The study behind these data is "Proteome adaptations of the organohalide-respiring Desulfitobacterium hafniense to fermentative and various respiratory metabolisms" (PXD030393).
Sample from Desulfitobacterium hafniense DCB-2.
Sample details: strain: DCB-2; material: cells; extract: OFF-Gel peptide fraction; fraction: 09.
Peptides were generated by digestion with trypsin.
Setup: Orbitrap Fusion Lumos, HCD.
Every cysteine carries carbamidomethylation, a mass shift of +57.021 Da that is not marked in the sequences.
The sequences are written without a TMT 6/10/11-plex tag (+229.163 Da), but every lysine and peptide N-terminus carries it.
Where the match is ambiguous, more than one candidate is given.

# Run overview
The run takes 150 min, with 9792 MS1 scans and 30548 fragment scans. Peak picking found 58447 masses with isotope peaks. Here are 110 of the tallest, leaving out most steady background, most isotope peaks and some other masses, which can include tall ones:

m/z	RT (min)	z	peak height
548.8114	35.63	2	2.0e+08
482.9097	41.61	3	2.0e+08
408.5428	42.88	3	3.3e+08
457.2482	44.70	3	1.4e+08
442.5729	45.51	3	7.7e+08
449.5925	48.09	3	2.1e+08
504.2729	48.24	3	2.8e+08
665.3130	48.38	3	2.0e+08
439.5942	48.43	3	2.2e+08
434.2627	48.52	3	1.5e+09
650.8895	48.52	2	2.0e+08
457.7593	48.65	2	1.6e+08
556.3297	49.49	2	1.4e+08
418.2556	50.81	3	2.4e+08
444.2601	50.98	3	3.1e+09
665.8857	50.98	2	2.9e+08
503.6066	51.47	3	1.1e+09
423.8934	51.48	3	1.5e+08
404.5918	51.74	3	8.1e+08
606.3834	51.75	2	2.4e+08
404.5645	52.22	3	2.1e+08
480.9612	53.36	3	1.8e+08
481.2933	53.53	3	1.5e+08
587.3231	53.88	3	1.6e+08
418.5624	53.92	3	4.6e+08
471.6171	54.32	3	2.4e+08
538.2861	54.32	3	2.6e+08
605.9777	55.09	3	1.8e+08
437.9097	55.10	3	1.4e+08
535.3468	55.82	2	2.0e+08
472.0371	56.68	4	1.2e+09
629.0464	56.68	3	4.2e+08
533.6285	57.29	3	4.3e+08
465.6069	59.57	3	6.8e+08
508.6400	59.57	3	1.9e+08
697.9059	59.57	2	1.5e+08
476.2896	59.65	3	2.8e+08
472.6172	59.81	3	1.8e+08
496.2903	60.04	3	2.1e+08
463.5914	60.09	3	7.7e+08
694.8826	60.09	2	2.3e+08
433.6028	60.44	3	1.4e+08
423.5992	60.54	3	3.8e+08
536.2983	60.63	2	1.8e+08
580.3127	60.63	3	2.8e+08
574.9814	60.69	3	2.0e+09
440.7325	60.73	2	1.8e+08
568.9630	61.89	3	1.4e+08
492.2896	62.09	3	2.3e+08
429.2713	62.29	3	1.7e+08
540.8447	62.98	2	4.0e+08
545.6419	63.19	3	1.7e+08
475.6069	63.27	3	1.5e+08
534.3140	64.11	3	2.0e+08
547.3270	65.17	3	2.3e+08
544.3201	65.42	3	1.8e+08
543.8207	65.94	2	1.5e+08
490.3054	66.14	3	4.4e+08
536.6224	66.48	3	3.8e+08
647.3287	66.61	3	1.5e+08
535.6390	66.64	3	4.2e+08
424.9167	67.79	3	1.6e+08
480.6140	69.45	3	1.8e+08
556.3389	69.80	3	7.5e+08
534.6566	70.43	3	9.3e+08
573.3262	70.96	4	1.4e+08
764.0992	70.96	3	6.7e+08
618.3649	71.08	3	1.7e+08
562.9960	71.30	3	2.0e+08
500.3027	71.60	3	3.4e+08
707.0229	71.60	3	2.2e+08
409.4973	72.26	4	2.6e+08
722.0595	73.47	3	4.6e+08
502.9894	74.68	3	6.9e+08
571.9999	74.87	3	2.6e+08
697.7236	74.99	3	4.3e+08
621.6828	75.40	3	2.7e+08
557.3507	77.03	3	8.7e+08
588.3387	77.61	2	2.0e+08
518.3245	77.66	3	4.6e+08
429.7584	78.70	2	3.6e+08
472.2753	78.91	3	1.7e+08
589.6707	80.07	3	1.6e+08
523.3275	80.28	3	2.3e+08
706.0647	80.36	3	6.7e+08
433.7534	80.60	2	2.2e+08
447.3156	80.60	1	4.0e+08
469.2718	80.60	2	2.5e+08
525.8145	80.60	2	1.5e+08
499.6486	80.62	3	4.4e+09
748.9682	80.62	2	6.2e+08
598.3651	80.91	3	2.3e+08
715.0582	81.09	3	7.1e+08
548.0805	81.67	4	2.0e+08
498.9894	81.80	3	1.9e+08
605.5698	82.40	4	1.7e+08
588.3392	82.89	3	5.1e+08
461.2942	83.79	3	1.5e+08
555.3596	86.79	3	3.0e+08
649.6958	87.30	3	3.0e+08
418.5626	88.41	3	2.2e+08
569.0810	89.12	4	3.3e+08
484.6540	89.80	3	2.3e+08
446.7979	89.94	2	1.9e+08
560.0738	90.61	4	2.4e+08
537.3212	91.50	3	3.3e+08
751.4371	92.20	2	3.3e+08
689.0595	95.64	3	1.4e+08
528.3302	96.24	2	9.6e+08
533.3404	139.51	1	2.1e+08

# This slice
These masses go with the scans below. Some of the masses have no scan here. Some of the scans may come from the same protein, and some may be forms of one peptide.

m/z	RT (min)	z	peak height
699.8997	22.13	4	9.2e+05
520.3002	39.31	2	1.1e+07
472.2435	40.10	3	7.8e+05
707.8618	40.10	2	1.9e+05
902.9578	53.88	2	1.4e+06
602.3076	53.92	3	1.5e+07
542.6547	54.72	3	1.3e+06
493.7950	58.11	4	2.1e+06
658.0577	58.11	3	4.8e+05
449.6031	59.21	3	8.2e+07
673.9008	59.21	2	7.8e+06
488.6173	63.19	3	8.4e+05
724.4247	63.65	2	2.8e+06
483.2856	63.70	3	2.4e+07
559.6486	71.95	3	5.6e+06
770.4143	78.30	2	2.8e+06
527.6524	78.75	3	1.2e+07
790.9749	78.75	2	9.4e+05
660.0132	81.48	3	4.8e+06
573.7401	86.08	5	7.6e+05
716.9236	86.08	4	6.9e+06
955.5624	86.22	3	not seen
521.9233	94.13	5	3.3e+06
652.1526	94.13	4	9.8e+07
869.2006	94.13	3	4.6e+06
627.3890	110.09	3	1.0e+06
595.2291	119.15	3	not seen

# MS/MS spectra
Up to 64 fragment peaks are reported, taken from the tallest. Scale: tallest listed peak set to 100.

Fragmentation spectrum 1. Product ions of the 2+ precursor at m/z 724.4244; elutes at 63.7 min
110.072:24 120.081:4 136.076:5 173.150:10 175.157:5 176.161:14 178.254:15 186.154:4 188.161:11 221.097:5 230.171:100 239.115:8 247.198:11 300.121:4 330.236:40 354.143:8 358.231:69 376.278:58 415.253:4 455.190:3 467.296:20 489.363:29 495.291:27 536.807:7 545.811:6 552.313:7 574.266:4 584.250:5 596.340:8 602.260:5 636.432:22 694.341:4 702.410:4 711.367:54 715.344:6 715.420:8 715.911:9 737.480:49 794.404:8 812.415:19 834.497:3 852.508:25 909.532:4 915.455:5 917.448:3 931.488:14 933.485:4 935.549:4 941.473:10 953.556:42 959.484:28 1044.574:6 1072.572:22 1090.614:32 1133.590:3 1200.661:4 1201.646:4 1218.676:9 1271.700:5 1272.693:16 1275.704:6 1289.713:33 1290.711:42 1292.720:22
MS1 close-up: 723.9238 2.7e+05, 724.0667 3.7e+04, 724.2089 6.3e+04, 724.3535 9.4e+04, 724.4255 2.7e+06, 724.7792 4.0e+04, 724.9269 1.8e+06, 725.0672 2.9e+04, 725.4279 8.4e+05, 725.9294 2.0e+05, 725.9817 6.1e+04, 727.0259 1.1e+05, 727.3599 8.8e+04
Matched peaks: {"376.28": "y1", "489.36": "y2", "636.43": "y3", "737.48": "y4", "852.51": "y5", "953.56": "y6", "1090.61": "y7", "545.81": "y7^2", "358.23": "b1", "495.29": "b2", "596.34": "b3", "711.37": "b4", "812.42": "b5", "959.48": "b6", "1072.57": "b7", "834.50": "y5-H2O", "935.55": "y6-H2O", "536.81": "y7-H2O^2", "694.34": "b4-NH3", "794.40": "b5-H2O", "941.47": "b6-H2O", "330.24": "a1", "467.30": "a2", "931.49": "a6", "1044.57": "a7", "715.42": "p-H2O^2", "715.91": "p-NH3^2", "239.12": "internal HT", "354.14": "internal HTD", "455.19": "internal HTDT", "110.07": "H immonium", "120.08": "F immonium", "230.17": "whole tag"}
ID: QHTDTFIK
Posterior probability: 0.99
Protein: Radical SAM domain protein (Dhaf_4173, B8FTT9)

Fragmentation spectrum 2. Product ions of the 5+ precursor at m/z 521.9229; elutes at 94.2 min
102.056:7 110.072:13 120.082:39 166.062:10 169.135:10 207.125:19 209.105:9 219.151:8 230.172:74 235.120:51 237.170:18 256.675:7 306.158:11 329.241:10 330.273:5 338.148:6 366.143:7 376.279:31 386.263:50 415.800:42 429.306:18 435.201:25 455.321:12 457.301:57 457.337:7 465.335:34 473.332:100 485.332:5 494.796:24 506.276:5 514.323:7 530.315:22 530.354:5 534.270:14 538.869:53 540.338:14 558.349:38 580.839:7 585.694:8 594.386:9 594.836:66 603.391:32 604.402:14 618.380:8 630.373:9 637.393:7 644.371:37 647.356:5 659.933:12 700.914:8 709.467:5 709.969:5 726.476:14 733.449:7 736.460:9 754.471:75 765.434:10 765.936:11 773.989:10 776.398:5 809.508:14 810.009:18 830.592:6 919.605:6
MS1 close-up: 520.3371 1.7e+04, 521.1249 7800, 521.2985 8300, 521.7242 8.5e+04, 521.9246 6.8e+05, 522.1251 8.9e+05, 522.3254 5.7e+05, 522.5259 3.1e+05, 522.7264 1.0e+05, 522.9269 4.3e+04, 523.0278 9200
Matched peaks: {"376.28": "y1", "473.33": "y2", "237.17": "y2^2", "830.59": "y3", "415.80": "y3^2", "465.34": "y4^2", "538.87": "y5^2", "603.39": "y6^2", "659.93": "y7^2", "709.47": "y8^2", "773.99": "y9^2", "809.51": "y10^2", "585.69": "y11^3", "329.24": "b1", "386.26": "b2", "457.30": "b3", "558.35": "b4", "754.47": "b6", "494.80": "b8^2", "530.32": "b9^2", "594.84": "b10^2", "644.37": "b11^2", "700.91": "b12^2", "765.43": "b13^2", "455.32": "y2-H2O", "530.35": "y5-NH3^2", "594.39": "y6-H2O^2", "540.34": "b4-H2O", "637.39": "b5-H2O", "736.46": "b6-H2O", "429.31": "a3", "726.48": "a6", "207.13": "internal PH-CO", "209.11": "internal HA", "235.12": "internal PH", "306.16": "internal PHA", "338.15": "internal HAE", "435.20": "internal PHAE", "457.34": "internal VK", "534.27": "internal PHAEV", "604.40": "internal FVK", "647.36": "internal PHAEVL", "733.45": "internal EFVK", "102.06": "E immonium", "110.07": "H immonium", "120.08": "F immonium", "230.17": "whole tag", "709.97": "y8^2 isotope", "765.94": "b13^2 isotope", "810.01": "y10^2 isotope"}
ID: VGATPVPHAEVLEFVKPK
Posterior probability: 0.99
Protein: Lipoprotein (Dhaf_1485, B8FP12)

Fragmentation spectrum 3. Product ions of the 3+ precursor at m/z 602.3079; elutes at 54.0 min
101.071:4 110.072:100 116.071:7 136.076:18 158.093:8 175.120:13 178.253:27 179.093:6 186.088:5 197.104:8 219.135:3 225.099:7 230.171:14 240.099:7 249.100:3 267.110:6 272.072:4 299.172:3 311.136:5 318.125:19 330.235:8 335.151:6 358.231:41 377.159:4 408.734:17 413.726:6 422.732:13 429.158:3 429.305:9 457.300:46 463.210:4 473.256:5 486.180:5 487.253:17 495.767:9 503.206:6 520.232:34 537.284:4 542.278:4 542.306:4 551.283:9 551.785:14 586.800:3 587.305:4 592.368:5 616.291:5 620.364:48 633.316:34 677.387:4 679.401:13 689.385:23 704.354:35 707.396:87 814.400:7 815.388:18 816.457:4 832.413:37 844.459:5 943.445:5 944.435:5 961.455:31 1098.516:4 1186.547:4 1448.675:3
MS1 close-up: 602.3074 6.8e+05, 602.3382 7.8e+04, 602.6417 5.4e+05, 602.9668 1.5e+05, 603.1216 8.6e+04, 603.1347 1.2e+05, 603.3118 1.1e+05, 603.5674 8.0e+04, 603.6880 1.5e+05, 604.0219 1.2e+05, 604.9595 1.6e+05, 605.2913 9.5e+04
Matched peaks: {"175.12": "y1", "335.15": "y2", "463.21": "y3", "520.23": "y4", "633.32": "y5", "704.35": "y6", "832.41": "y7", "961.46": "y8", "1098.52": "y9", "358.23": "b1", "457.30": "b2", "620.36": "b3", "707.40": "b4", "844.46": "b5", "422.73": "b5^2", "487.25": "b6^2", "551.28": "b7^2", "586.80": "b8^2", "158.09": "y1-NH3", "318.13": "y2-NH3", "503.21": "y4-NH3", "616.29": "y5-NH3", "815.39": "y7-NH3", "943.45": "y8-H2O", "944.44": "y8-NH3", "689.39": "b4-H2O", "413.73": "b5-H2O^2", "542.28": "b7-H2O^2", "330.24": "a1", "429.31": "a2", "592.37": "a3", "679.40": "a4", "816.46": "a5", "186.09": "internal GQ", "197.10": "internal SH-CO", "225.10": "internal SH", "249.10": "internal HE-H2O", "267.11": "internal HE", "299.17": "internal LGQ", "101.07": "Q immonium", "110.07": "H immonium", "136.08": "Y immonium", "230.17": "whole tag", "587.31": "b8^2 isotope"}
ID: QVYSHEQALGQCR
Posterior probability: 0.99
Protein: Prephenate dehydratase (pheA, B8G013)

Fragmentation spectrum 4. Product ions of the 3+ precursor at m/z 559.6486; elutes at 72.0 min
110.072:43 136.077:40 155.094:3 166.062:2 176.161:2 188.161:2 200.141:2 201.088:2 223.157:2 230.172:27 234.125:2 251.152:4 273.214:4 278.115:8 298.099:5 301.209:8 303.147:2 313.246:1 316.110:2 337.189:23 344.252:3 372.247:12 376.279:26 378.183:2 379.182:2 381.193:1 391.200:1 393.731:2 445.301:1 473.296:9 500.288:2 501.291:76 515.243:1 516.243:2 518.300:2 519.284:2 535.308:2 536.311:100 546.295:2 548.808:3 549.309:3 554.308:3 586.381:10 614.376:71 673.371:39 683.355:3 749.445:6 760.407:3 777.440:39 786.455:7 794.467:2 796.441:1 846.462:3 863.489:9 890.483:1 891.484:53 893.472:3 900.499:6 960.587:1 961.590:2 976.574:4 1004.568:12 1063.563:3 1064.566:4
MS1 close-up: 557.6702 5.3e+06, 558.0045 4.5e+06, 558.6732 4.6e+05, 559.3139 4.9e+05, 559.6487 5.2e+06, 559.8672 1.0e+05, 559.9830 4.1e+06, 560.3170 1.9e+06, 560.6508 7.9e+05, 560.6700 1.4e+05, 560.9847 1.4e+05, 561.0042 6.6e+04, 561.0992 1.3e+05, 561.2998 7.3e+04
Matched peaks: {"376.28": "y1", "536.31": "y2", "673.37": "y3", "337.19": "y3^2", "786.46": "y4", "393.73": "y4^2", "900.50": "y5", "1063.56": "y6", "301.21": "b1", "372.25": "b2", "501.29": "b3", "614.38": "b4", "777.44": "b5", "891.48": "b6", "1004.57": "b7", "518.30": "y2-H2O", "519.28": "y2-NH3", "273.21": "a1", "344.25": "a2", "473.30": "a3", "586.38": "a4", "749.45": "a5", "863.49": "a6", "976.57": "a7", "201.09": "internal AE", "223.16": "internal LH-CO", "251.15": "internal LH", "278.12": "internal YN", "298.10": "internal HC", "391.20": "internal IYN", "110.07": "H immonium", "136.08": "Y immonium", "230.17": "whole tag", "1064.57": "y6 isotope"}
ID: AAEIYNLHCK
Posterior probability: 0.99
Protein: Prephenate dehydratase (pheA, B8G013)

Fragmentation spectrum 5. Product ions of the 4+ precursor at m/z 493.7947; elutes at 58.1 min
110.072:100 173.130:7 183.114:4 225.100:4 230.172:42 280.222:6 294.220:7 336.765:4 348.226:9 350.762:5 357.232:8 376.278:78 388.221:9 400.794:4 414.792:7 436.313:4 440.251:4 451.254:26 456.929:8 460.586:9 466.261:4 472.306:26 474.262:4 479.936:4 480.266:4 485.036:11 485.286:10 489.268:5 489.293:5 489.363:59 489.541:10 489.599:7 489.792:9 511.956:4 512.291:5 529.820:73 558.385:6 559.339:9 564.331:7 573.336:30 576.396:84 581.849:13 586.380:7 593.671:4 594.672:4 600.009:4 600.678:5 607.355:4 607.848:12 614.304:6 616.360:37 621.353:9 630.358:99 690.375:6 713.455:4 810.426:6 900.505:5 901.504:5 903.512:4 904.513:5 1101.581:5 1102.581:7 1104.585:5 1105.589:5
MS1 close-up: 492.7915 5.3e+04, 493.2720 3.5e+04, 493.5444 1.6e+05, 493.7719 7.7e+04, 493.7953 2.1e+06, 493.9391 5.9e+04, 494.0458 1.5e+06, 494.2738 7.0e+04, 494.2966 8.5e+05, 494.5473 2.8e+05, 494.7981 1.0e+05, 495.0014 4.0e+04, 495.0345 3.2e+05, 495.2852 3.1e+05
Matched peaks: {"376.28": "y1", "489.36": "y2", "576.40": "y3", "713.46": "y4", "357.23": "y4^2", "294.22": "b1^2", "350.76": "b2^2", "414.79": "b3^2", "472.31": "b4^2", "529.82": "b5^2", "573.34": "b6^2", "630.36": "b7^2", "466.26": "b8^3", "558.39": "y3-H2O", "348.23": "y4-H2O^2", "564.33": "b6-H2O^2", "621.35": "b7-H2O^2", "690.38": "b8-NH3^2", "489.29": "p-H2O^4", "489.54": "p-NH3^4", "225.10": "internal HS", "110.07": "H immonium", "230.17": "whole tag", "489.79": "p-NH3^4 isotope"}
ID: KLQDDSNHSIK
Posterior probability: 0.99
Protein: Methyl-accepting chemotaxis sensory transducer with Cache sensor (Dhaf_3478, B8FQ35)

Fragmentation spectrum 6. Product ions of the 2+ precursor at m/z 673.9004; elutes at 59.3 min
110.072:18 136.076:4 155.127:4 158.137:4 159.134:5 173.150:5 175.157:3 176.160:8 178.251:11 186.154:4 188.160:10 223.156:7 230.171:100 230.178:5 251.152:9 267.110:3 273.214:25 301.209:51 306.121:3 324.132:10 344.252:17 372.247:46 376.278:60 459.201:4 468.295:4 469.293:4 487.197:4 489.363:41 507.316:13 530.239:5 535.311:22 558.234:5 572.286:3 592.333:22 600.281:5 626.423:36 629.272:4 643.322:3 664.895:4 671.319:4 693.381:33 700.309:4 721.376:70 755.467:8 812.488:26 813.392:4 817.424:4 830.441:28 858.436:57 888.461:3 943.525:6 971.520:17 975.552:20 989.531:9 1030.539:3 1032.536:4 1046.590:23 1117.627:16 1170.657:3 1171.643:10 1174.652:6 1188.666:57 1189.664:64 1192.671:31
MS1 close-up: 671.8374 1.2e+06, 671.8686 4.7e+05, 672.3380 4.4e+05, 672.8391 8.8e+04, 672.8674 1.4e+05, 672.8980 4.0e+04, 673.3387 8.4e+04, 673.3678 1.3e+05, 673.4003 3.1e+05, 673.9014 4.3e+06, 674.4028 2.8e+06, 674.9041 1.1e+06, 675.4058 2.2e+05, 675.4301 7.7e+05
Matched peaks: {"376.28": "y1", "489.36": "y2", "626.42": "y3", "755.47": "y4", "812.49": "y5", "975.55": "y6", "1046.59": "y7", "301.21": "b1", "372.25": "b2", "535.31": "b3", "592.33": "b4", "721.38": "b5", "858.44": "b6", "971.52": "b7", "273.21": "a1", "344.25": "a2", "507.32": "a3", "693.38": "a5", "830.44": "a6", "943.53": "a7", "664.90": "p-H2O^2", "223.16": "internal HL-CO", "251.15": "internal HL", "267.11": "internal EH", "306.12": "internal GEH-H2O", "324.13": "internal GEH", "487.20": "internal YGEH", "110.07": "H immonium", "136.08": "Y immonium", "230.17": "whole tag"}
ID: AAYGEHLK
Posterior probability: 0.99
Protein: Glucose-1-phosphate thymidylyltransferase (Dhaf_4472, B8FWH6)

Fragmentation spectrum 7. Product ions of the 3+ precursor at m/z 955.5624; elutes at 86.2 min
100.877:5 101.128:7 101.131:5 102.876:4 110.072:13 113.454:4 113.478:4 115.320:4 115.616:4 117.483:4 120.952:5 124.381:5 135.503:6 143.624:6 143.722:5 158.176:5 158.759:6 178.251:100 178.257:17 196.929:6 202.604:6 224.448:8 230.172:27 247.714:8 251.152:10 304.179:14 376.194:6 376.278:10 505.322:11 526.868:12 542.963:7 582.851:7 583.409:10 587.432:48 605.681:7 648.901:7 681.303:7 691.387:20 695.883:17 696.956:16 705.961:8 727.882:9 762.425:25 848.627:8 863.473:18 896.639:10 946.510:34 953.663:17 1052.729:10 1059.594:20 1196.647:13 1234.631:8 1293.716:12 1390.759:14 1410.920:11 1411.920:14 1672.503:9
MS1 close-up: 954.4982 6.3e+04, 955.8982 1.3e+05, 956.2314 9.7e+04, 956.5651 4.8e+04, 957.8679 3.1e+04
Matched peaks: {"376.28": "y1", "505.32": "y2", "691.39": "y4", "762.43": "y5", "863.47": "y6", "727.88": "y11^2", "587.43": "b1", "896.64": "b4", "953.66": "b5", "1052.73": "b6", "526.87": "b6^2", "583.41": "b7^2", "1410.92": "b10", "705.96": "b10^2", "946.51": "y7-CH4SO", "1059.59": "y8-CH4SO", "1196.65": "y9-CH4SO", "1293.72": "y10-CH4SO", "1390.76": "y11-CH4SO", "695.88": "y11-CH4SO^2", "696.96": "b10-H2O^2", "110.07": "H immonium", "230.17": "whole tag", "1411.92": "b10 isotope"}
ID: KPVLGVIGSTPPHLM[+15.9949]TAGEEK
Posterior probability: 0.99
Protein: Peptidase M42 family protein (Dhaf_2768, B8FX73)

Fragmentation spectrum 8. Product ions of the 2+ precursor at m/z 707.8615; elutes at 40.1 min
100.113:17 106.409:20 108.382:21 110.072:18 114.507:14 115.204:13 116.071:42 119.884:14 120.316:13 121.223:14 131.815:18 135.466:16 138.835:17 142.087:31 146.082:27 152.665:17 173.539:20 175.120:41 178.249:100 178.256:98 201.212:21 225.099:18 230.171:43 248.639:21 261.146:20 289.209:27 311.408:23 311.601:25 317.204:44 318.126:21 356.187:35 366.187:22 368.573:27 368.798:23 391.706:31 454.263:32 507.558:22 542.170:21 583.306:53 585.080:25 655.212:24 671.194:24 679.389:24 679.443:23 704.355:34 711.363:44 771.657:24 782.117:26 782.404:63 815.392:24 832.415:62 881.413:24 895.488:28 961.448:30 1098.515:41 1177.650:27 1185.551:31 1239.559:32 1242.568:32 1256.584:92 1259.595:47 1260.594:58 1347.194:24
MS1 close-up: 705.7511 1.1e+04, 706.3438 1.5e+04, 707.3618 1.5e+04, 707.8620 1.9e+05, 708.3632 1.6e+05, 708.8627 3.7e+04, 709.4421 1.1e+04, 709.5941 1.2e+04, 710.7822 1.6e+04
Compared with scan 3, the neutral mass is about 390.19 Da lighter. Shared peaks include that scan's y1, y6, y7, y8 and y9. Moved by the same mass, divided by the ion's charge: scan 3's b4 to 317.20 (b1 here), b5 to 454.26 (b2 here), b8^2 to 391.71 (b5^2 here).
Matched peaks: {"175.12": "y1", "704.36": "y6", "832.42": "y7", "961.45": "y8", "1098.52": "y9", "317.20": "b1", "454.26": "b2", "583.31": "b3", "711.36": "b4", "782.40": "b5", "391.71": "b5^2", "895.49": "b6", "318.13": "y2-NH3", "815.39": "y7-NH3", "289.21": "a1", "110.07": "H immonium", "230.17": "whole tag"}
ID: SHEQALGQCR
Posterior probability: 0.99
Protein: Prephenate dehydratase (pheA, B8G013)

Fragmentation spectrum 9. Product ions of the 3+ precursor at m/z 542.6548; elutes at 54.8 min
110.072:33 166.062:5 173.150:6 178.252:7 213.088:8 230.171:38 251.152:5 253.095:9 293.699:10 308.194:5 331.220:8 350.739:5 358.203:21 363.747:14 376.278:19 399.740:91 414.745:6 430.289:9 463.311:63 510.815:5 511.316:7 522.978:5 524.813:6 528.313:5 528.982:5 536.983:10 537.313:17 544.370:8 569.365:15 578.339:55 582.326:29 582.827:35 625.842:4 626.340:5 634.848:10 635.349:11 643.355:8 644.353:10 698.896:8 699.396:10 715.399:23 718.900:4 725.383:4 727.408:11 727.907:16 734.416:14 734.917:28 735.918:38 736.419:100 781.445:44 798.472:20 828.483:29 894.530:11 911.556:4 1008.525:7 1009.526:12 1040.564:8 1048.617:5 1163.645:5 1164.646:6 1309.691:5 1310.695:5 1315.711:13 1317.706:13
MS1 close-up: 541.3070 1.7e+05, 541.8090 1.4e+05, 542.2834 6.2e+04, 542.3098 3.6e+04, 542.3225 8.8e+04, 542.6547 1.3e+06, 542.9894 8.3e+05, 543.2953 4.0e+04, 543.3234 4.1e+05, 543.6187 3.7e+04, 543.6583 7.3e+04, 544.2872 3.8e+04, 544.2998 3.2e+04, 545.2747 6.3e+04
Matched peaks: {"376.28": "y1", "463.31": "y2", "578.34": "y3", "715.40": "y4", "358.20": "y4^2", "828.48": "y5", "414.75": "y5^2", "1040.56": "y7", "331.22": "b1", "430.29": "b2", "293.70": "b3^2", "798.47": "b5", "399.74": "b5^2", "911.56": "b6", "1048.62": "b7", "524.81": "b7^2", "1163.65": "b8", "582.33": "b8^2", "625.84": "b9^2", "569.37": "b3-NH3", "781.45": "b5-NH3", "894.53": "b6-NH3", "536.98": "p-NH3^3", "213.09": "internal PD", "251.15": "internal IH", "253.10": "internal HD", "110.07": "H immonium", "230.17": "whole tag", "537.31": "p-NH3^3 isotope", "582.83": "b8^2 isotope", "626.34": "b9^2 isotope", "1164.65": "b8 isotope"}
ID: TVRPDIHDSK
Posterior probability: 0.99
Protein: Nickel-dependent hydrogenase large subunit (Dhaf_3270, B8G2D8)

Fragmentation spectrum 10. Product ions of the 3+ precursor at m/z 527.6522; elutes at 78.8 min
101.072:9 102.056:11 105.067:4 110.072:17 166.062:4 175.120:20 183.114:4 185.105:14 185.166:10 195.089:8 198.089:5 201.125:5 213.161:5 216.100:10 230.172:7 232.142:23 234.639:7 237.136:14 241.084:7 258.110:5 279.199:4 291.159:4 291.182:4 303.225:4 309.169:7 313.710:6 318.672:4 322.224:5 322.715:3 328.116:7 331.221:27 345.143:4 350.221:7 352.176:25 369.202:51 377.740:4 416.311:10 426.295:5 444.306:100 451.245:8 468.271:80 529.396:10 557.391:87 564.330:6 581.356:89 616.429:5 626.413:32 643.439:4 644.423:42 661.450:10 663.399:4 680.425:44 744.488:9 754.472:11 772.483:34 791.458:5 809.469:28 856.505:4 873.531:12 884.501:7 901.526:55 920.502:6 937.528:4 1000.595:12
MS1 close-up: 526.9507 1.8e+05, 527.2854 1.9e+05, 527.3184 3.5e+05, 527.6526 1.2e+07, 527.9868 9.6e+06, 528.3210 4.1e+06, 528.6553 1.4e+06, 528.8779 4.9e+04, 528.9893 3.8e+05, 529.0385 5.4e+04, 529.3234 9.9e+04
Matched peaks: {"175.12": "y1", "232.14": "y2", "369.20": "y3", "185.11": "y3^2", "468.27": "y4", "234.64": "y4^2", "581.36": "y5", "291.18": "y5^2", "680.43": "y6", "809.47": "y7", "937.53": "y8", "331.22": "b1", "444.31": "b2", "557.39": "b3", "644.42": "b4", "772.48": "b5", "901.53": "b6", "1000.60": "b7", "352.18": "y3-NH3", "451.25": "y4-NH3", "564.33": "y5-NH3", "663.40": "y6-NH3", "791.46": "y7-H2O", "920.50": "y8-NH3", "426.30": "b2-H2O", "626.41": "b4-H2O", "754.47": "b5-H2O", "884.50": "b6-NH3", "303.23": "a1", "416.31": "a2", "529.40": "a3", "616.43": "a4", "744.49": "a5", "873.53": "a6", "183.11": "internal LS-H2O", "185.17": "internal VI-CO", "195.09": "internal HG", "198.09": "internal SQ-H2O", "201.13": "internal LS", "213.16": "internal VI", "216.10": "internal SQ", "237.14": "internal VH", "258.11": "internal QE", "345.14": "internal SQE", "350.22": "internal IVH", "101.07": "Q immonium", "102.06": "E immonium", "110.07": "H immonium", "230.17": "whole tag"}
ID: TLLSQEVIVHGR
Posterior probability: 0.99
Protein: Peptidase M42 family protein (Dhaf_2768, B8FX73)

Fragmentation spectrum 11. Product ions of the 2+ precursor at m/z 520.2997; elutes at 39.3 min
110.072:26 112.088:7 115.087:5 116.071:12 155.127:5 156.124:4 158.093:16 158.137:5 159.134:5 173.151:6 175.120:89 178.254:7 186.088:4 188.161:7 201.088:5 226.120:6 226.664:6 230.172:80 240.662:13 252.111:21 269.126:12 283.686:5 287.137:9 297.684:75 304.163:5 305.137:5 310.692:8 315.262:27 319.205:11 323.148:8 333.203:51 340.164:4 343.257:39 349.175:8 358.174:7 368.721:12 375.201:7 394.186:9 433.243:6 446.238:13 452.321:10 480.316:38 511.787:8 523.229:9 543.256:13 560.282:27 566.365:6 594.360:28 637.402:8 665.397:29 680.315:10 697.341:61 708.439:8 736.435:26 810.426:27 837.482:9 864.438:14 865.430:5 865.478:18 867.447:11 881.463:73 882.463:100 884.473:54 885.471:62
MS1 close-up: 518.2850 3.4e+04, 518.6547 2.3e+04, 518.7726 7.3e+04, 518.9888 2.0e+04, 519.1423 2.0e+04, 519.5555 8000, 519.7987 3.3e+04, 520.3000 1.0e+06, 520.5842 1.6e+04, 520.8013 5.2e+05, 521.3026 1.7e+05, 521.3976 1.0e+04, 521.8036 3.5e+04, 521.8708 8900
Matched peaks: {"175.12": "y1", "304.16": "y2", "375.20": "y3", "446.24": "y4", "560.28": "y5", "697.34": "y6", "349.18": "y6^2", "343.26": "b1", "480.32": "b2", "594.36": "b3", "665.40": "b4", "333.20": "b4^2", "736.44": "b5", "368.72": "b5^2", "865.48": "b6", "433.24": "b6^2", "158.09": "y1-NH3", "287.14": "y2-NH3", "358.17": "y3-NH3", "543.26": "y5-NH3", "680.32": "y6-NH3", "315.26": "a1", "452.32": "a2", "566.37": "a3", "637.40": "a4", "708.44": "a5", "837.48": "a6", "511.79": "p-NH3^2", "186.09": "internal NA", "201.09": "internal AE", "252.11": "internal HN", "323.15": "internal HNA", "394.19": "internal HNAA", "110.07": "H immonium", "112.09": "R-NH3 immonium", "230.17": "whole tag"}
ID: LHNAAER
Posterior probability: 0.99
Protein: Radical SAM domain protein (Dhaf_4173, B8FTT9)

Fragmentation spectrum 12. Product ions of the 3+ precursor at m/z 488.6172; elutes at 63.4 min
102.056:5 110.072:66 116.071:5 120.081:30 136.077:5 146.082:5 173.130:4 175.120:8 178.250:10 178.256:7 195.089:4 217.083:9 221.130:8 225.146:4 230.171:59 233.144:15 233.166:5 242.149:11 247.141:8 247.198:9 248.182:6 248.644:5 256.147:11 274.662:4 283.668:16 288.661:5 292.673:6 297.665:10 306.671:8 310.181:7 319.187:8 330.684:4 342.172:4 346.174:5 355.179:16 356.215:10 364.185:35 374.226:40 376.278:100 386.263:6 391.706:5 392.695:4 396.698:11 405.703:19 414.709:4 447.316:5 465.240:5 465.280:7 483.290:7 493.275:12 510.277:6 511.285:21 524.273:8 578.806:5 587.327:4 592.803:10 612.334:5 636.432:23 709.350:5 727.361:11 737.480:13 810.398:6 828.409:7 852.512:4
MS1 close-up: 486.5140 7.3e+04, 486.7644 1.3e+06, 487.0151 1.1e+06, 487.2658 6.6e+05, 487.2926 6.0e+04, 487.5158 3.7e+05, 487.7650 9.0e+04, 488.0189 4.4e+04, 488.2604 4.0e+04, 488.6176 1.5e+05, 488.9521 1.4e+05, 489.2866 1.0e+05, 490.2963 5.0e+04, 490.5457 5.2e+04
Matched peaks: no assignments
ID: no reliable match

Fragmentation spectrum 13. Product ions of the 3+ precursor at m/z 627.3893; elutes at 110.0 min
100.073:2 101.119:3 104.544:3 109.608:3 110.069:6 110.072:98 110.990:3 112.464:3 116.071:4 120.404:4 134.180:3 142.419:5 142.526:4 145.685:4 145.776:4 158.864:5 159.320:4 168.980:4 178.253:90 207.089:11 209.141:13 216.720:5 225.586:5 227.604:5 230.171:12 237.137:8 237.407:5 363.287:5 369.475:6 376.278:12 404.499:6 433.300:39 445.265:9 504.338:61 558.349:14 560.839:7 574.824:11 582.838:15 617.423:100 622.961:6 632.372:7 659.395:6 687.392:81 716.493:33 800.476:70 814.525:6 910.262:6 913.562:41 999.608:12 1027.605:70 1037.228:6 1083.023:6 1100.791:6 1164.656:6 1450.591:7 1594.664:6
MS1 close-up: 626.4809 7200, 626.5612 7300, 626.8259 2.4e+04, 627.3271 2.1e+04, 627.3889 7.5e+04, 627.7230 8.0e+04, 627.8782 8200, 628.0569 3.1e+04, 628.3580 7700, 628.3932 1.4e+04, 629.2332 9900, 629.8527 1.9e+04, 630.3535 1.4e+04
Matched peaks: {"376.28": "y1", "433.30": "y2", "504.34": "y3", "617.42": "y4", "716.49": "y5", "445.27": "b2", "558.35": "b3", "687.39": "b4", "800.48": "b5", "913.56": "b6", "1027.61": "b7", "1164.66": "b8", "582.84": "b8^2", "632.37": "b9^2", "659.40": "a4", "999.61": "a7", "209.14": "internal HV-CO", "237.14": "internal HV", "110.07": "H immonium", "230.17": "whole tag"}
ID: NTLELLNHVLAGK
Posterior probability: 0.99
Protein: Peptidase M42 family protein (Dhaf_2768, B8FX73)

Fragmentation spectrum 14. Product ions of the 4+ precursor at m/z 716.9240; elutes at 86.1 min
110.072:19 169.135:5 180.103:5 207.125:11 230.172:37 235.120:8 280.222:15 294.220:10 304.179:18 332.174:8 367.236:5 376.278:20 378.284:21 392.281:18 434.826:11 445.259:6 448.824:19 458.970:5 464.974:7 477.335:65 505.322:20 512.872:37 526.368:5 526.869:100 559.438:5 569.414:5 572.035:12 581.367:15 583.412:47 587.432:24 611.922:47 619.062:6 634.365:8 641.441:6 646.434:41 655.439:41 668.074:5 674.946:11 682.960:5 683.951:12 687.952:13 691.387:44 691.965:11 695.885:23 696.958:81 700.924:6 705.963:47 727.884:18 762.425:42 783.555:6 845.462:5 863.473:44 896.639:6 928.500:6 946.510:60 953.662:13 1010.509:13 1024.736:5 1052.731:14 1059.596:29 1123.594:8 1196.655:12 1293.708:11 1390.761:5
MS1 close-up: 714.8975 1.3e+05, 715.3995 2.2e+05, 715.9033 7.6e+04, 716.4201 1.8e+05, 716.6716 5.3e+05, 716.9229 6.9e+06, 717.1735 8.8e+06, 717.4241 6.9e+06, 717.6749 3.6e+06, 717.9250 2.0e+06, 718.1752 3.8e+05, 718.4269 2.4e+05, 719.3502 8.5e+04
The same neutral mass as scan 7, at another charge and at about the same time. Recurring here: that scan's b7^2, b10^2, y1, y2, y4, y5, y6 and y11^2.
Matched peaks: {"376.28": "y1", "505.32": "y2", "634.37": "y3", "691.39": "y4", "762.43": "y5", "863.47": "y6", "1010.51": "y7", "1123.59": "y8", "727.88": "y11^2", "587.43": "b1", "294.22": "b1^2", "783.56": "b3", "392.28": "b3^2", "896.64": "b4", "448.82": "b4^2", "953.66": "b5", "477.34": "b5^2", "1052.73": "b6", "526.87": "b6^2", "583.41": "b7^2", "611.92": "b8^2", "655.44": "b9^2", "705.96": "b10^2", "581.37": "b13^3", "619.06": "b14^3", "668.07": "b15^3", "845.46": "y6-H2O", "946.51": "y7-CH4SO", "1059.60": "y8-CH4SO", "1196.66": "y9-CH4SO", "1293.71": "y10-CH4SO", "1390.76": "y11-CH4SO", "695.89": "y11-CH4SO^2", "646.43": "b9-H2O^2", "696.96": "b10-H2O^2", "559.44": "a1", "1024.74": "a6", "700.92": "p-CH4SO^4", "207.13": "internal PH-CO", "235.12": "internal PH", "332.17": "internal PPH", "367.24": "internal PVLG", "445.26": "internal PPHL", "110.07": "H immonium", "230.17": "whole tag"}
ID: KPVLGVIGSTPPHLM[+15.9949]TAGEEK
Posterior probability: 0.99
Protein: Peptidase M42 family protein (Dhaf_2768, B8FX73)

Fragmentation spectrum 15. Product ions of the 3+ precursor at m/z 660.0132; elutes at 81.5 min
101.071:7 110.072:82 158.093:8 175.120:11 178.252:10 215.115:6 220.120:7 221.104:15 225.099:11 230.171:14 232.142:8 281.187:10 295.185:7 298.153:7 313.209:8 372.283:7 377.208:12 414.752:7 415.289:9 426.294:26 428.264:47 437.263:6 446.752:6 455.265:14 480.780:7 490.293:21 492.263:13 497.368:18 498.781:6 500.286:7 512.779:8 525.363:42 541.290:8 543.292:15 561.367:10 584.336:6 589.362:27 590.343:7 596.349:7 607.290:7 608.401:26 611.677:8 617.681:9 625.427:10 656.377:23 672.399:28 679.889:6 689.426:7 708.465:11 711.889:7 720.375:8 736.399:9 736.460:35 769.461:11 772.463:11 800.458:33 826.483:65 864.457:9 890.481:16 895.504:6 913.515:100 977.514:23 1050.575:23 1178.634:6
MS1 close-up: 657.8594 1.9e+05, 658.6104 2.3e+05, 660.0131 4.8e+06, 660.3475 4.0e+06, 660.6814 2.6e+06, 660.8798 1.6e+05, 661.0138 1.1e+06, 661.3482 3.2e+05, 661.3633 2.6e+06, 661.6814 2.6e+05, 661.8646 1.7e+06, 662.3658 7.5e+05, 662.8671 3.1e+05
Matched peaks: {"175.12": "y1", "232.14": "y2", "492.26": "y4", "607.29": "y5", "720.38": "y6", "890.48": "y8", "977.51": "y9", "736.40": "b4", "864.46": "b5", "158.09": "y1-NH3", "215.12": "y2-NH3", "428.26": "y4-CH4SO", "543.29": "y5-CH4SO", "656.38": "y6-CH4SO", "769.46": "y7-CH4SO", "826.48": "y8-CH4SO", "913.52": "y9-CH4SO", "1050.58": "y10-CH4SO", "1178.63": "y11-CH4SO", "101.07": "Q immonium", "110.07": "H immonium", "230.17": "whole tag"}
ID: M[+31.9898]LVMQHSGLLDLM[+15.9949]GR
Posterior probability: 0.45
Other contenders: MLVM[+31.9898]QHSGLLDLM[+15.9949]GR - 0.25
Protein: Nickel-dependent hydrogenase large subunit (Dhaf_3270, B8G2D8), if the peptide is right

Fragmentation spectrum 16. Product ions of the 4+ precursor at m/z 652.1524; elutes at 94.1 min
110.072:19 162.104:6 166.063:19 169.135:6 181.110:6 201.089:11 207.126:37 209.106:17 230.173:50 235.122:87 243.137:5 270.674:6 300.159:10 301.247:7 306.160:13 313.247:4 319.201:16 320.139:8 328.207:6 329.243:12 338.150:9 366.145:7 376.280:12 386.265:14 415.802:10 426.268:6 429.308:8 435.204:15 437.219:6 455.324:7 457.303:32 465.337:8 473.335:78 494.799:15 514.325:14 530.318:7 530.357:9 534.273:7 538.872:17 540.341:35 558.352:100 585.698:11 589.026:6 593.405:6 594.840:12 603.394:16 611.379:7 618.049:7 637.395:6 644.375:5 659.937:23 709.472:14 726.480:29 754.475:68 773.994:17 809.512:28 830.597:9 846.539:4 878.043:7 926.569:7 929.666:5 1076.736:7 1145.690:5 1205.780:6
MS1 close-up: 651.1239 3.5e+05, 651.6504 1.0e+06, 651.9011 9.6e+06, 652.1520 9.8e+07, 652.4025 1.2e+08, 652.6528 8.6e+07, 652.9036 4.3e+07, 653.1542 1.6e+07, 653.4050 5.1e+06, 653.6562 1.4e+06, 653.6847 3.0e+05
Same neutral mass as scan 2, at another charge and at about the same time. Recurring here: that scan's y4^2, y5^2, y6^2, y7^2, y8^2, y9^2, y10^2 and y11^3.
Matched peaks: {"376.28": "y1", "473.34": "y2", "830.60": "y3", "415.80": "y3^2", "929.67": "y4", "465.34": "y4^2", "1076.74": "y5", "538.87": "y5^2", "1205.78": "y6", "603.39": "y6^2", "659.94": "y7^2", "709.47": "y8^2", "773.99": "y9^2", "809.51": "y10^2", "878.04": "y11^2", "585.70": "y11^3", "926.57": "y12^2", "618.05": "y12^3", "329.24": "b1", "386.27": "b2", "457.30": "b3", "558.35": "b4", "754.48": "b6", "494.80": "b8^2", "530.32": "b9^2", "594.84": "b10^2", "644.38": "b11^2", "455.32": "y2-H2O", "530.36": "y5-NH3^2", "540.34": "b4-H2O", "637.40": "b5-H2O", "301.25": "a1", "429.31": "a3", "726.48": "a6", "181.11": "internal HA-CO", "201.09": "internal AE", "207.13": "internal PH-CO", "209.11": "internal HA", "235.12": "internal PH", "243.14": "internal LE", "300.16": "internal AEV", "306.16": "internal PHA", "320.14": "internal HAE-H2O", "338.15": "internal HAE", "435.20": "internal PHAE", "437.22": "internal HAEV", "534.27": "internal PHAEV", "110.07": "H immonium", "230.17": "whole tag"}
ID: VGATPVPHAEVLEFVKPK
Posterior probability: 0.99
Protein: Lipoprotein (Dhaf_1485, B8FP12)

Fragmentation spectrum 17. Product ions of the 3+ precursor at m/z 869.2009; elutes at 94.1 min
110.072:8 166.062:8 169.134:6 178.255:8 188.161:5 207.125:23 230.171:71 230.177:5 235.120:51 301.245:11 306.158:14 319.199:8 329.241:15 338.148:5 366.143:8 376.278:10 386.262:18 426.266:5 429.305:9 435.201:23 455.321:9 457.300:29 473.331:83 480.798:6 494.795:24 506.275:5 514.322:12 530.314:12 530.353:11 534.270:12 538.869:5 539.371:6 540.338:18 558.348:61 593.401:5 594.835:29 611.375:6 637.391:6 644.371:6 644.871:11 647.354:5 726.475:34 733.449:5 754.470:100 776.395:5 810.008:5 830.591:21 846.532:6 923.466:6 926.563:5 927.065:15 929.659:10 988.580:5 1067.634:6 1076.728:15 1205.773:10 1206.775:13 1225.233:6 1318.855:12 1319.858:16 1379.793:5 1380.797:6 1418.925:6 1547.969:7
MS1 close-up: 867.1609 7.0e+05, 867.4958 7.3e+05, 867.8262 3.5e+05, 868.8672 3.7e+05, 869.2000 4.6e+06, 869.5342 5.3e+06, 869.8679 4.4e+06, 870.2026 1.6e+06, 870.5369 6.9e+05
Same neutral mass as scan 16, at another charge and at about the same time. The peaks in common include scan 16's y1, y2, y3, y4, y5, y5^2, y6 and y12^2.
Matched peaks: {"376.28": "y1", "473.33": "y2", "830.59": "y3", "929.66": "y4", "1076.73": "y5", "538.87": "y5^2", "1205.77": "y6", "1318.86": "y7", "926.56": "y12^2", "329.24": "b1", "386.26": "b2", "457.30": "b3", "558.35": "b4", "754.47": "b6", "988.58": "b8", "494.80": "b8^2", "530.31": "b9^2", "594.84": "b10^2", "644.37": "b11^2", "455.32": "y2-H2O", "530.35": "y5-NH3^2", "540.34": "b4-H2O", "637.39": "b5-H2O", "301.25": "a1", "429.31": "a3", "726.48": "a6", "207.13": "internal PH-CO", "235.12": "internal PH", "306.16": "internal PHA", "338.15": "internal HAE", "435.20": "internal PHAE", "534.27": "internal PHAEV", "647.35": "internal PHAEVL", "733.45": "internal EFVK", "110.07": "H immonium", "230.17": "whole tag", "539.37": "y5^2 isotope", "1206.78": "y6 isotope", "1319.86": "y7 isotope"}
ID: VGATPVPHAEVLEFVKPK
Posterior probability: 0.99
Protein: Lipoprotein (Dhaf_1485, B8FP12)

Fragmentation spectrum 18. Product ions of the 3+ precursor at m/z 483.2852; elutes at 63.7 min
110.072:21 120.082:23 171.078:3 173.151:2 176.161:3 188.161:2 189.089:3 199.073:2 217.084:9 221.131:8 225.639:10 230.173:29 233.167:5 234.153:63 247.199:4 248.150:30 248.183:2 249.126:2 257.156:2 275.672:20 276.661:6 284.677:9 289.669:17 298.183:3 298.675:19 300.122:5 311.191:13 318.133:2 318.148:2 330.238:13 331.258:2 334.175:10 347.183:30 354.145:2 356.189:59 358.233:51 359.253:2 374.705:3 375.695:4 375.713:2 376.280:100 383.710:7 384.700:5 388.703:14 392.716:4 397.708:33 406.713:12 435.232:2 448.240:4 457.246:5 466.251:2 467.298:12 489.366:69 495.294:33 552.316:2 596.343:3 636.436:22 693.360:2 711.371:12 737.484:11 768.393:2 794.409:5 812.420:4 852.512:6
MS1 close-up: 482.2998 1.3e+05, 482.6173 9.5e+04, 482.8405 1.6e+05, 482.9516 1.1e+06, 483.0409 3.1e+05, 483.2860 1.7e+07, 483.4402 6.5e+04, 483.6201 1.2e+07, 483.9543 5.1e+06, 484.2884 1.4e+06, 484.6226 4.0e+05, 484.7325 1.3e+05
The same neutral mass as scan 1, at another charge and at about the same time. The peaks in common include scan 1's b3, b4, b5, y1, y2, y3, y4 and y5.
Matched peaks: {"376.28": "y1", "489.37": "y2", "636.44": "y3", "737.48": "y4", "852.51": "y5", "358.23": "b1", "495.29": "b2", "248.15": "b2^2", "596.34": "b3", "298.68": "b3^2", "711.37": "b4", "356.19": "b4^2", "812.42": "b5", "406.71": "b5^2", "359.25": "y1-NH3", "289.67": "b3-H2O^2", "693.36": "b4-H2O", "347.18": "b4-H2O^2", "794.41": "b5-H2O", "397.71": "b5-H2O^2", "330.24": "a1", "467.30": "a2", "189.09": "internal TD-CO", "199.07": "internal TD-H2O", "217.08": "internal TD", "221.13": "internal TF-CO", "249.13": "internal TF", "300.12": "internal TDT-H2O", "318.13": "internal TDT", "354.15": "internal HTD", "110.07": "H immonium", "120.08": "F immonium", "230.17": "whole tag"}
ID: QHTDTFIK
Posterior probability: 0.99
Protein: Radical SAM domain protein (Dhaf_4173, B8FTT9)

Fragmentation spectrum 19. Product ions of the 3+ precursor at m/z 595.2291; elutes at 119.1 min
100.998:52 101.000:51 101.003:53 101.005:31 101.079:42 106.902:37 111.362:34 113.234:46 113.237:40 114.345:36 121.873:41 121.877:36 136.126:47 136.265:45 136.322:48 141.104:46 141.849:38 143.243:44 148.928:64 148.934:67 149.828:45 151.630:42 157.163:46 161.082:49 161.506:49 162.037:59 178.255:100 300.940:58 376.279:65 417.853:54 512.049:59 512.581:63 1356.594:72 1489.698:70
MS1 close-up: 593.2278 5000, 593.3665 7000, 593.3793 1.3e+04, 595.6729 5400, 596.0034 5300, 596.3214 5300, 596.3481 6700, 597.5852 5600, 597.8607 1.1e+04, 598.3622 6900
Matched peaks: no assignments
ID: unassigned

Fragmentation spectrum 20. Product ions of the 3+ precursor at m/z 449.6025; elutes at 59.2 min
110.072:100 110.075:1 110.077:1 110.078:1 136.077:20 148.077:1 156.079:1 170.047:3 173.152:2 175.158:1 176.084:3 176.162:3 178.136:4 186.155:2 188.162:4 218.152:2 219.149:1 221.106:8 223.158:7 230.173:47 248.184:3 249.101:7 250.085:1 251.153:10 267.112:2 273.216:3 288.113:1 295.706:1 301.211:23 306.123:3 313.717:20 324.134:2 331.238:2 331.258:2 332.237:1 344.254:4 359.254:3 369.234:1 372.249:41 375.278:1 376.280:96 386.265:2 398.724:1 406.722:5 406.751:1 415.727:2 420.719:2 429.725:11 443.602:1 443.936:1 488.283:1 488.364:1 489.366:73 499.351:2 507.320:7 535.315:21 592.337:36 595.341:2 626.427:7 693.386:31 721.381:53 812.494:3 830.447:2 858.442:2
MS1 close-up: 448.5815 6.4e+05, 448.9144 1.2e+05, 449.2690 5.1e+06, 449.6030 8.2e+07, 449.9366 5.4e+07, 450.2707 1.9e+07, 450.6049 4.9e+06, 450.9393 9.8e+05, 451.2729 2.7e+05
Same neutral mass as scan 6, at another charge and at about the same time. Shared peaks include that scan's b3, b4, b5, b6, y1, y2, y3 and y5.
Matched peaks: {"376.28": "y1", "489.37": "y2", "626.43": "y3", "313.72": "y3^2", "812.49": "y5", "406.75": "y5^2", "488.28": "y6^2", "301.21": "b1", "372.25": "b2", "535.32": "b3", "592.34": "b4", "721.38": "b5", "858.44": "b6", "429.73": "b6^2", "359.25": "y1-NH3", "369.23": "y4-H2O^2", "420.72": "b6-H2O^2", "273.22": "a1", "344.25": "a2", "507.32": "a3", "693.39": "a5", "830.45": "a6", "443.60": "p-H2O^3", "223.16": "internal HL-CO", "249.10": "internal EH-H2O", "251.15": "internal HL", "267.11": "internal EH", "306.12": "internal GEH-H2O", "324.13": "internal GEH", "110.07": "H immonium", "136.08": "Y immonium", "230.17": "whole tag", "443.94": "p-H2O^3 isotope"}
ID: AAYGEHLK
Posterior probability: 0.99
Protein: Glucose-1-phosphate thymidylyltransferase (Dhaf_4472, B8FWH6)

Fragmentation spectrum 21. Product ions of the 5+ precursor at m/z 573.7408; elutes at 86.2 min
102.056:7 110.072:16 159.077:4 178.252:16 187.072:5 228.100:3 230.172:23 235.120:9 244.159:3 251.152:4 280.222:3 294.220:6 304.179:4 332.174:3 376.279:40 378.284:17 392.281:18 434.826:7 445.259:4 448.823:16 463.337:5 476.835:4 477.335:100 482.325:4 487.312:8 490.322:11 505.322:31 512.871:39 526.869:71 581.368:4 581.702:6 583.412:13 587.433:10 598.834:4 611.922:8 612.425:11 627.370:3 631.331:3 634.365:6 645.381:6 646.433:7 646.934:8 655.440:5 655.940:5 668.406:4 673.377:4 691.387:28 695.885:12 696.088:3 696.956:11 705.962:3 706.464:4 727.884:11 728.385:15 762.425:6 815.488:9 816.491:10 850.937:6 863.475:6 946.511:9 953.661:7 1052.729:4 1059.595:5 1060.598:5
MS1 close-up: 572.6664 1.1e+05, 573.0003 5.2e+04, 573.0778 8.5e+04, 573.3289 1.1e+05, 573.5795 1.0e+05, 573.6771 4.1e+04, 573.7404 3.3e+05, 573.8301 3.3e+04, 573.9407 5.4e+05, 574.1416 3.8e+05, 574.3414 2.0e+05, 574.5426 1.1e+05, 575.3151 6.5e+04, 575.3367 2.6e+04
The same neutral mass as scan 14, in a different charge state and at about the same time. The peaks in common include scan 14's b13^3, y1, y2, y3, y4, y5, y6 and y11^2.
Matched peaks: {"376.28": "y1", "505.32": "y2", "634.37": "y3", "691.39": "y4", "762.43": "y5", "863.48": "y6", "727.88": "y11^2", "587.43": "b1", "294.22": "b1^2", "392.28": "b3^2", "448.82": "b4^2", "953.66": "b5", "477.34": "b5^2", "1052.73": "b6", "526.87": "b6^2", "583.41": "b7^2", "611.92": "b8^2", "655.44": "b9^2", "705.96": "b10^2", "581.37": "b13^3", "487.31": "y2-H2O", "244.16": "y2-H2O^2", "673.38": "y4-H2O", "946.51": "y7-CH4SO", "1059.60": "y8-CH4SO", "695.89": "y11-CH4SO^2", "646.43": "b9-H2O^2", "696.96": "b10-H2O^2", "159.08": "internal GE-CO", "187.07": "internal GE", "235.12": "internal PH", "251.15": "internal HL", "332.17": "internal PPH", "445.26": "internal PPHL", "102.06": "E immonium", "110.07": "H immonium", "230.17": "whole tag", "581.70": "b13^3 isotope", "612.43": "b8^2 isotope", "646.93": "b9-H2O^2 isotope", "655.94": "b9^2 isotope", "706.46": "b10^2 isotope", "728.39": "y11^2 isotope", "1060.60": "y8-CH4SO isotope"}
ID: KPVLGVIGSTPPHLM[+15.9949]TAGEEK
Posterior probability: 0.99
Protein: Peptidase M42 family protein (Dhaf_2768, B8FX73)

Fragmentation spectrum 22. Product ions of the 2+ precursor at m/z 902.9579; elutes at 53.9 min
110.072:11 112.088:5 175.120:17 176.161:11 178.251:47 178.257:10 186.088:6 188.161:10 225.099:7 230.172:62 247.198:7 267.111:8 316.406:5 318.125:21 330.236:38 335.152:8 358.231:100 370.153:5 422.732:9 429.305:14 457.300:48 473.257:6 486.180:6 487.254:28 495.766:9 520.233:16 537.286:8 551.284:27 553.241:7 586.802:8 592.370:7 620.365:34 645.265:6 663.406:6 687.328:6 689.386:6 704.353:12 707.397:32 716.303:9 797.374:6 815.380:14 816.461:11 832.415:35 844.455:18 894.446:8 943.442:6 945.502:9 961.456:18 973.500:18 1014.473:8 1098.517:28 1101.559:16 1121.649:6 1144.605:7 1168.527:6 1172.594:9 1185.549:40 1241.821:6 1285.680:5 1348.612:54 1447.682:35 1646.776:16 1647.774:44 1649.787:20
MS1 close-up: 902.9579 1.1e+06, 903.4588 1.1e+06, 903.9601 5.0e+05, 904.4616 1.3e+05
The same neutral mass as scan 3, in a different charge state and at about the same time. The peaks in common include scan 3's b8^2, y1, y2, y4, y6, y7, y8 and y9.
Matched peaks: {"175.12": "y1", "335.15": "y2", "520.23": "y4", "704.35": "y6", "832.42": "y7", "961.46": "y8", "1098.52": "y9", "1185.55": "y10", "1348.61": "y11", "1447.68": "y12", "358.23": "b1", "457.30": "b2", "620.37": "b3", "707.40": "b4", "844.46": "b5", "973.50": "b6", "487.25": "b6^2", "1101.56": "b7", "551.28": "b7^2", "1172.59": "b8", "586.80": "b8^2", "1285.68": "b9", "318.13": "y2-NH3", "687.33": "y6-NH3", "815.38": "y7-NH3", "943.44": "y8-H2O", "1168.53": "y10-NH3", "689.39": "b4-H2O", "330.24": "a1", "429.31": "a2", "592.37": "a3", "816.46": "a5", "945.50": "a6", "1144.61": "a8", "894.45": "p-NH3^2", "186.09": "internal GQ", "225.10": "internal SH", "267.11": "internal HE", "110.07": "H immonium", "112.09": "R-NH3 immonium", "230.17": "whole tag"}
ID: QVYSHEQALGQCR
Posterior probability: 0.99
Protein: Prephenate dehydratase (pheA, B8G013)

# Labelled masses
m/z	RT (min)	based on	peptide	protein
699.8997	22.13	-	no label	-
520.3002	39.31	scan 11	LHNAAER	Radical SAM domain protein (B8FTT9)
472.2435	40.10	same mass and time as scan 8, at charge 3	SHEQALGQCR	pheA
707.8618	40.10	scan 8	SHEQALGQCR	pheA
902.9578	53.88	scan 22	QVYSHEQALGQCR	pheA
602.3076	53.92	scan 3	QVYSHEQALGQCR	pheA
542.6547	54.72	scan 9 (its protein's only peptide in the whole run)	TVRPDIHDSK	Nickel-dependent hydrogenase large subunit (B8G2D8) (rests on one peptide)
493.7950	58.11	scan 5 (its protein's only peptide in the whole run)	KLQDDSNHSIK	Methyl-accepting chemotaxis sensory transducer with Cache sensor (B8FQ35) (rests on one peptide)
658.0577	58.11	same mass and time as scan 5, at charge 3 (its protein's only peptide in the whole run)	KLQDDSNHSIK	Methyl-accepting chemotaxis sensory transducer with Cache sensor (B8FQ35) (rests on one peptide)
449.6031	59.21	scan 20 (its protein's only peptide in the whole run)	AAYGEHLK	Glucose-1-phosphate thymidylyltransferase (B8FWH6) (rests on one peptide)
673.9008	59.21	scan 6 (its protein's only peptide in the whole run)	AAYGEHLK	Glucose-1-phosphate thymidylyltransferase (B8FWH6) (rests on one peptide)
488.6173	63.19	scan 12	no label	-
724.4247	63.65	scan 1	QHTDTFIK	Radical SAM domain protein (B8FTT9)
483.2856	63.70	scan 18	QHTDTFIK	Radical SAM domain protein (B8FTT9)
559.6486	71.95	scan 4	AAEIYNLHCK	pheA
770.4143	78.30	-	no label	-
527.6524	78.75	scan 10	TLLSQEVIVHGR	Peptidase M42 family protein (B8FX73)
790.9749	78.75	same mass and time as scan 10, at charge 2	TLLSQEVIVHGR	Peptidase M42 family protein (B8FX73)
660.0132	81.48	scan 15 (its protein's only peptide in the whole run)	M[+31.9898]LVMQHSGLLDLM[+15.9949]GR (only a guess)	Nickel-dependent hydrogenase large subunit (B8G2D8), if the peptide is right (rests on one peptide)
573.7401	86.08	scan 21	KPVLGVIGSTPPHLM[+15.9949]TAGEEK	Peptidase M42 family protein (B8FX73)
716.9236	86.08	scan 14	KPVLGVIGSTPPHLM[+15.9949]TAGEEK	Peptidase M42 family protein (B8FX73)
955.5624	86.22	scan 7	KPVLGVIGSTPPHLM[+15.9949]TAGEEK	Peptidase M42 family protein (B8FX73)
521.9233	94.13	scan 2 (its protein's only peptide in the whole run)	VGATPVPHAEVLEFVKPK	Lipoprotein (B8FP12) (rests on one peptide)
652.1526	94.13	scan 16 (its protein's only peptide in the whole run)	VGATPVPHAEVLEFVKPK	Lipoprotein (B8FP12) (rests on one peptide)
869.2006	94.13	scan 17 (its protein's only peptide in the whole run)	VGATPVPHAEVLEFVKPK	Lipoprotein (B8FP12) (rests on one peptide)
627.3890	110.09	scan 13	NTLELLNHVLAGK	Peptidase M42 family protein (B8FX73)
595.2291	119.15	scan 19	no label	-

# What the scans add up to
- Scans 1, 11 and 18: 2 peptides of Radical SAM domain protein (Dhaf_4173, B8FTT9). These scans cover residues 100-106 and 169-176 of its 344 residues.
- Scans 3, 4, 8 and 22: 3 peptides of Prephenate dehydratase (pheA, B8G013). These scans cover residues 108-120 and 161-170 of its 286 residues.
- Scans 7, 10, 13, 14 and 21: 3 peptides of Peptidase M42 family protein (Dhaf_2768, B8FX73). These scans cover residues 99-131 and 164-176 of its 353 residues.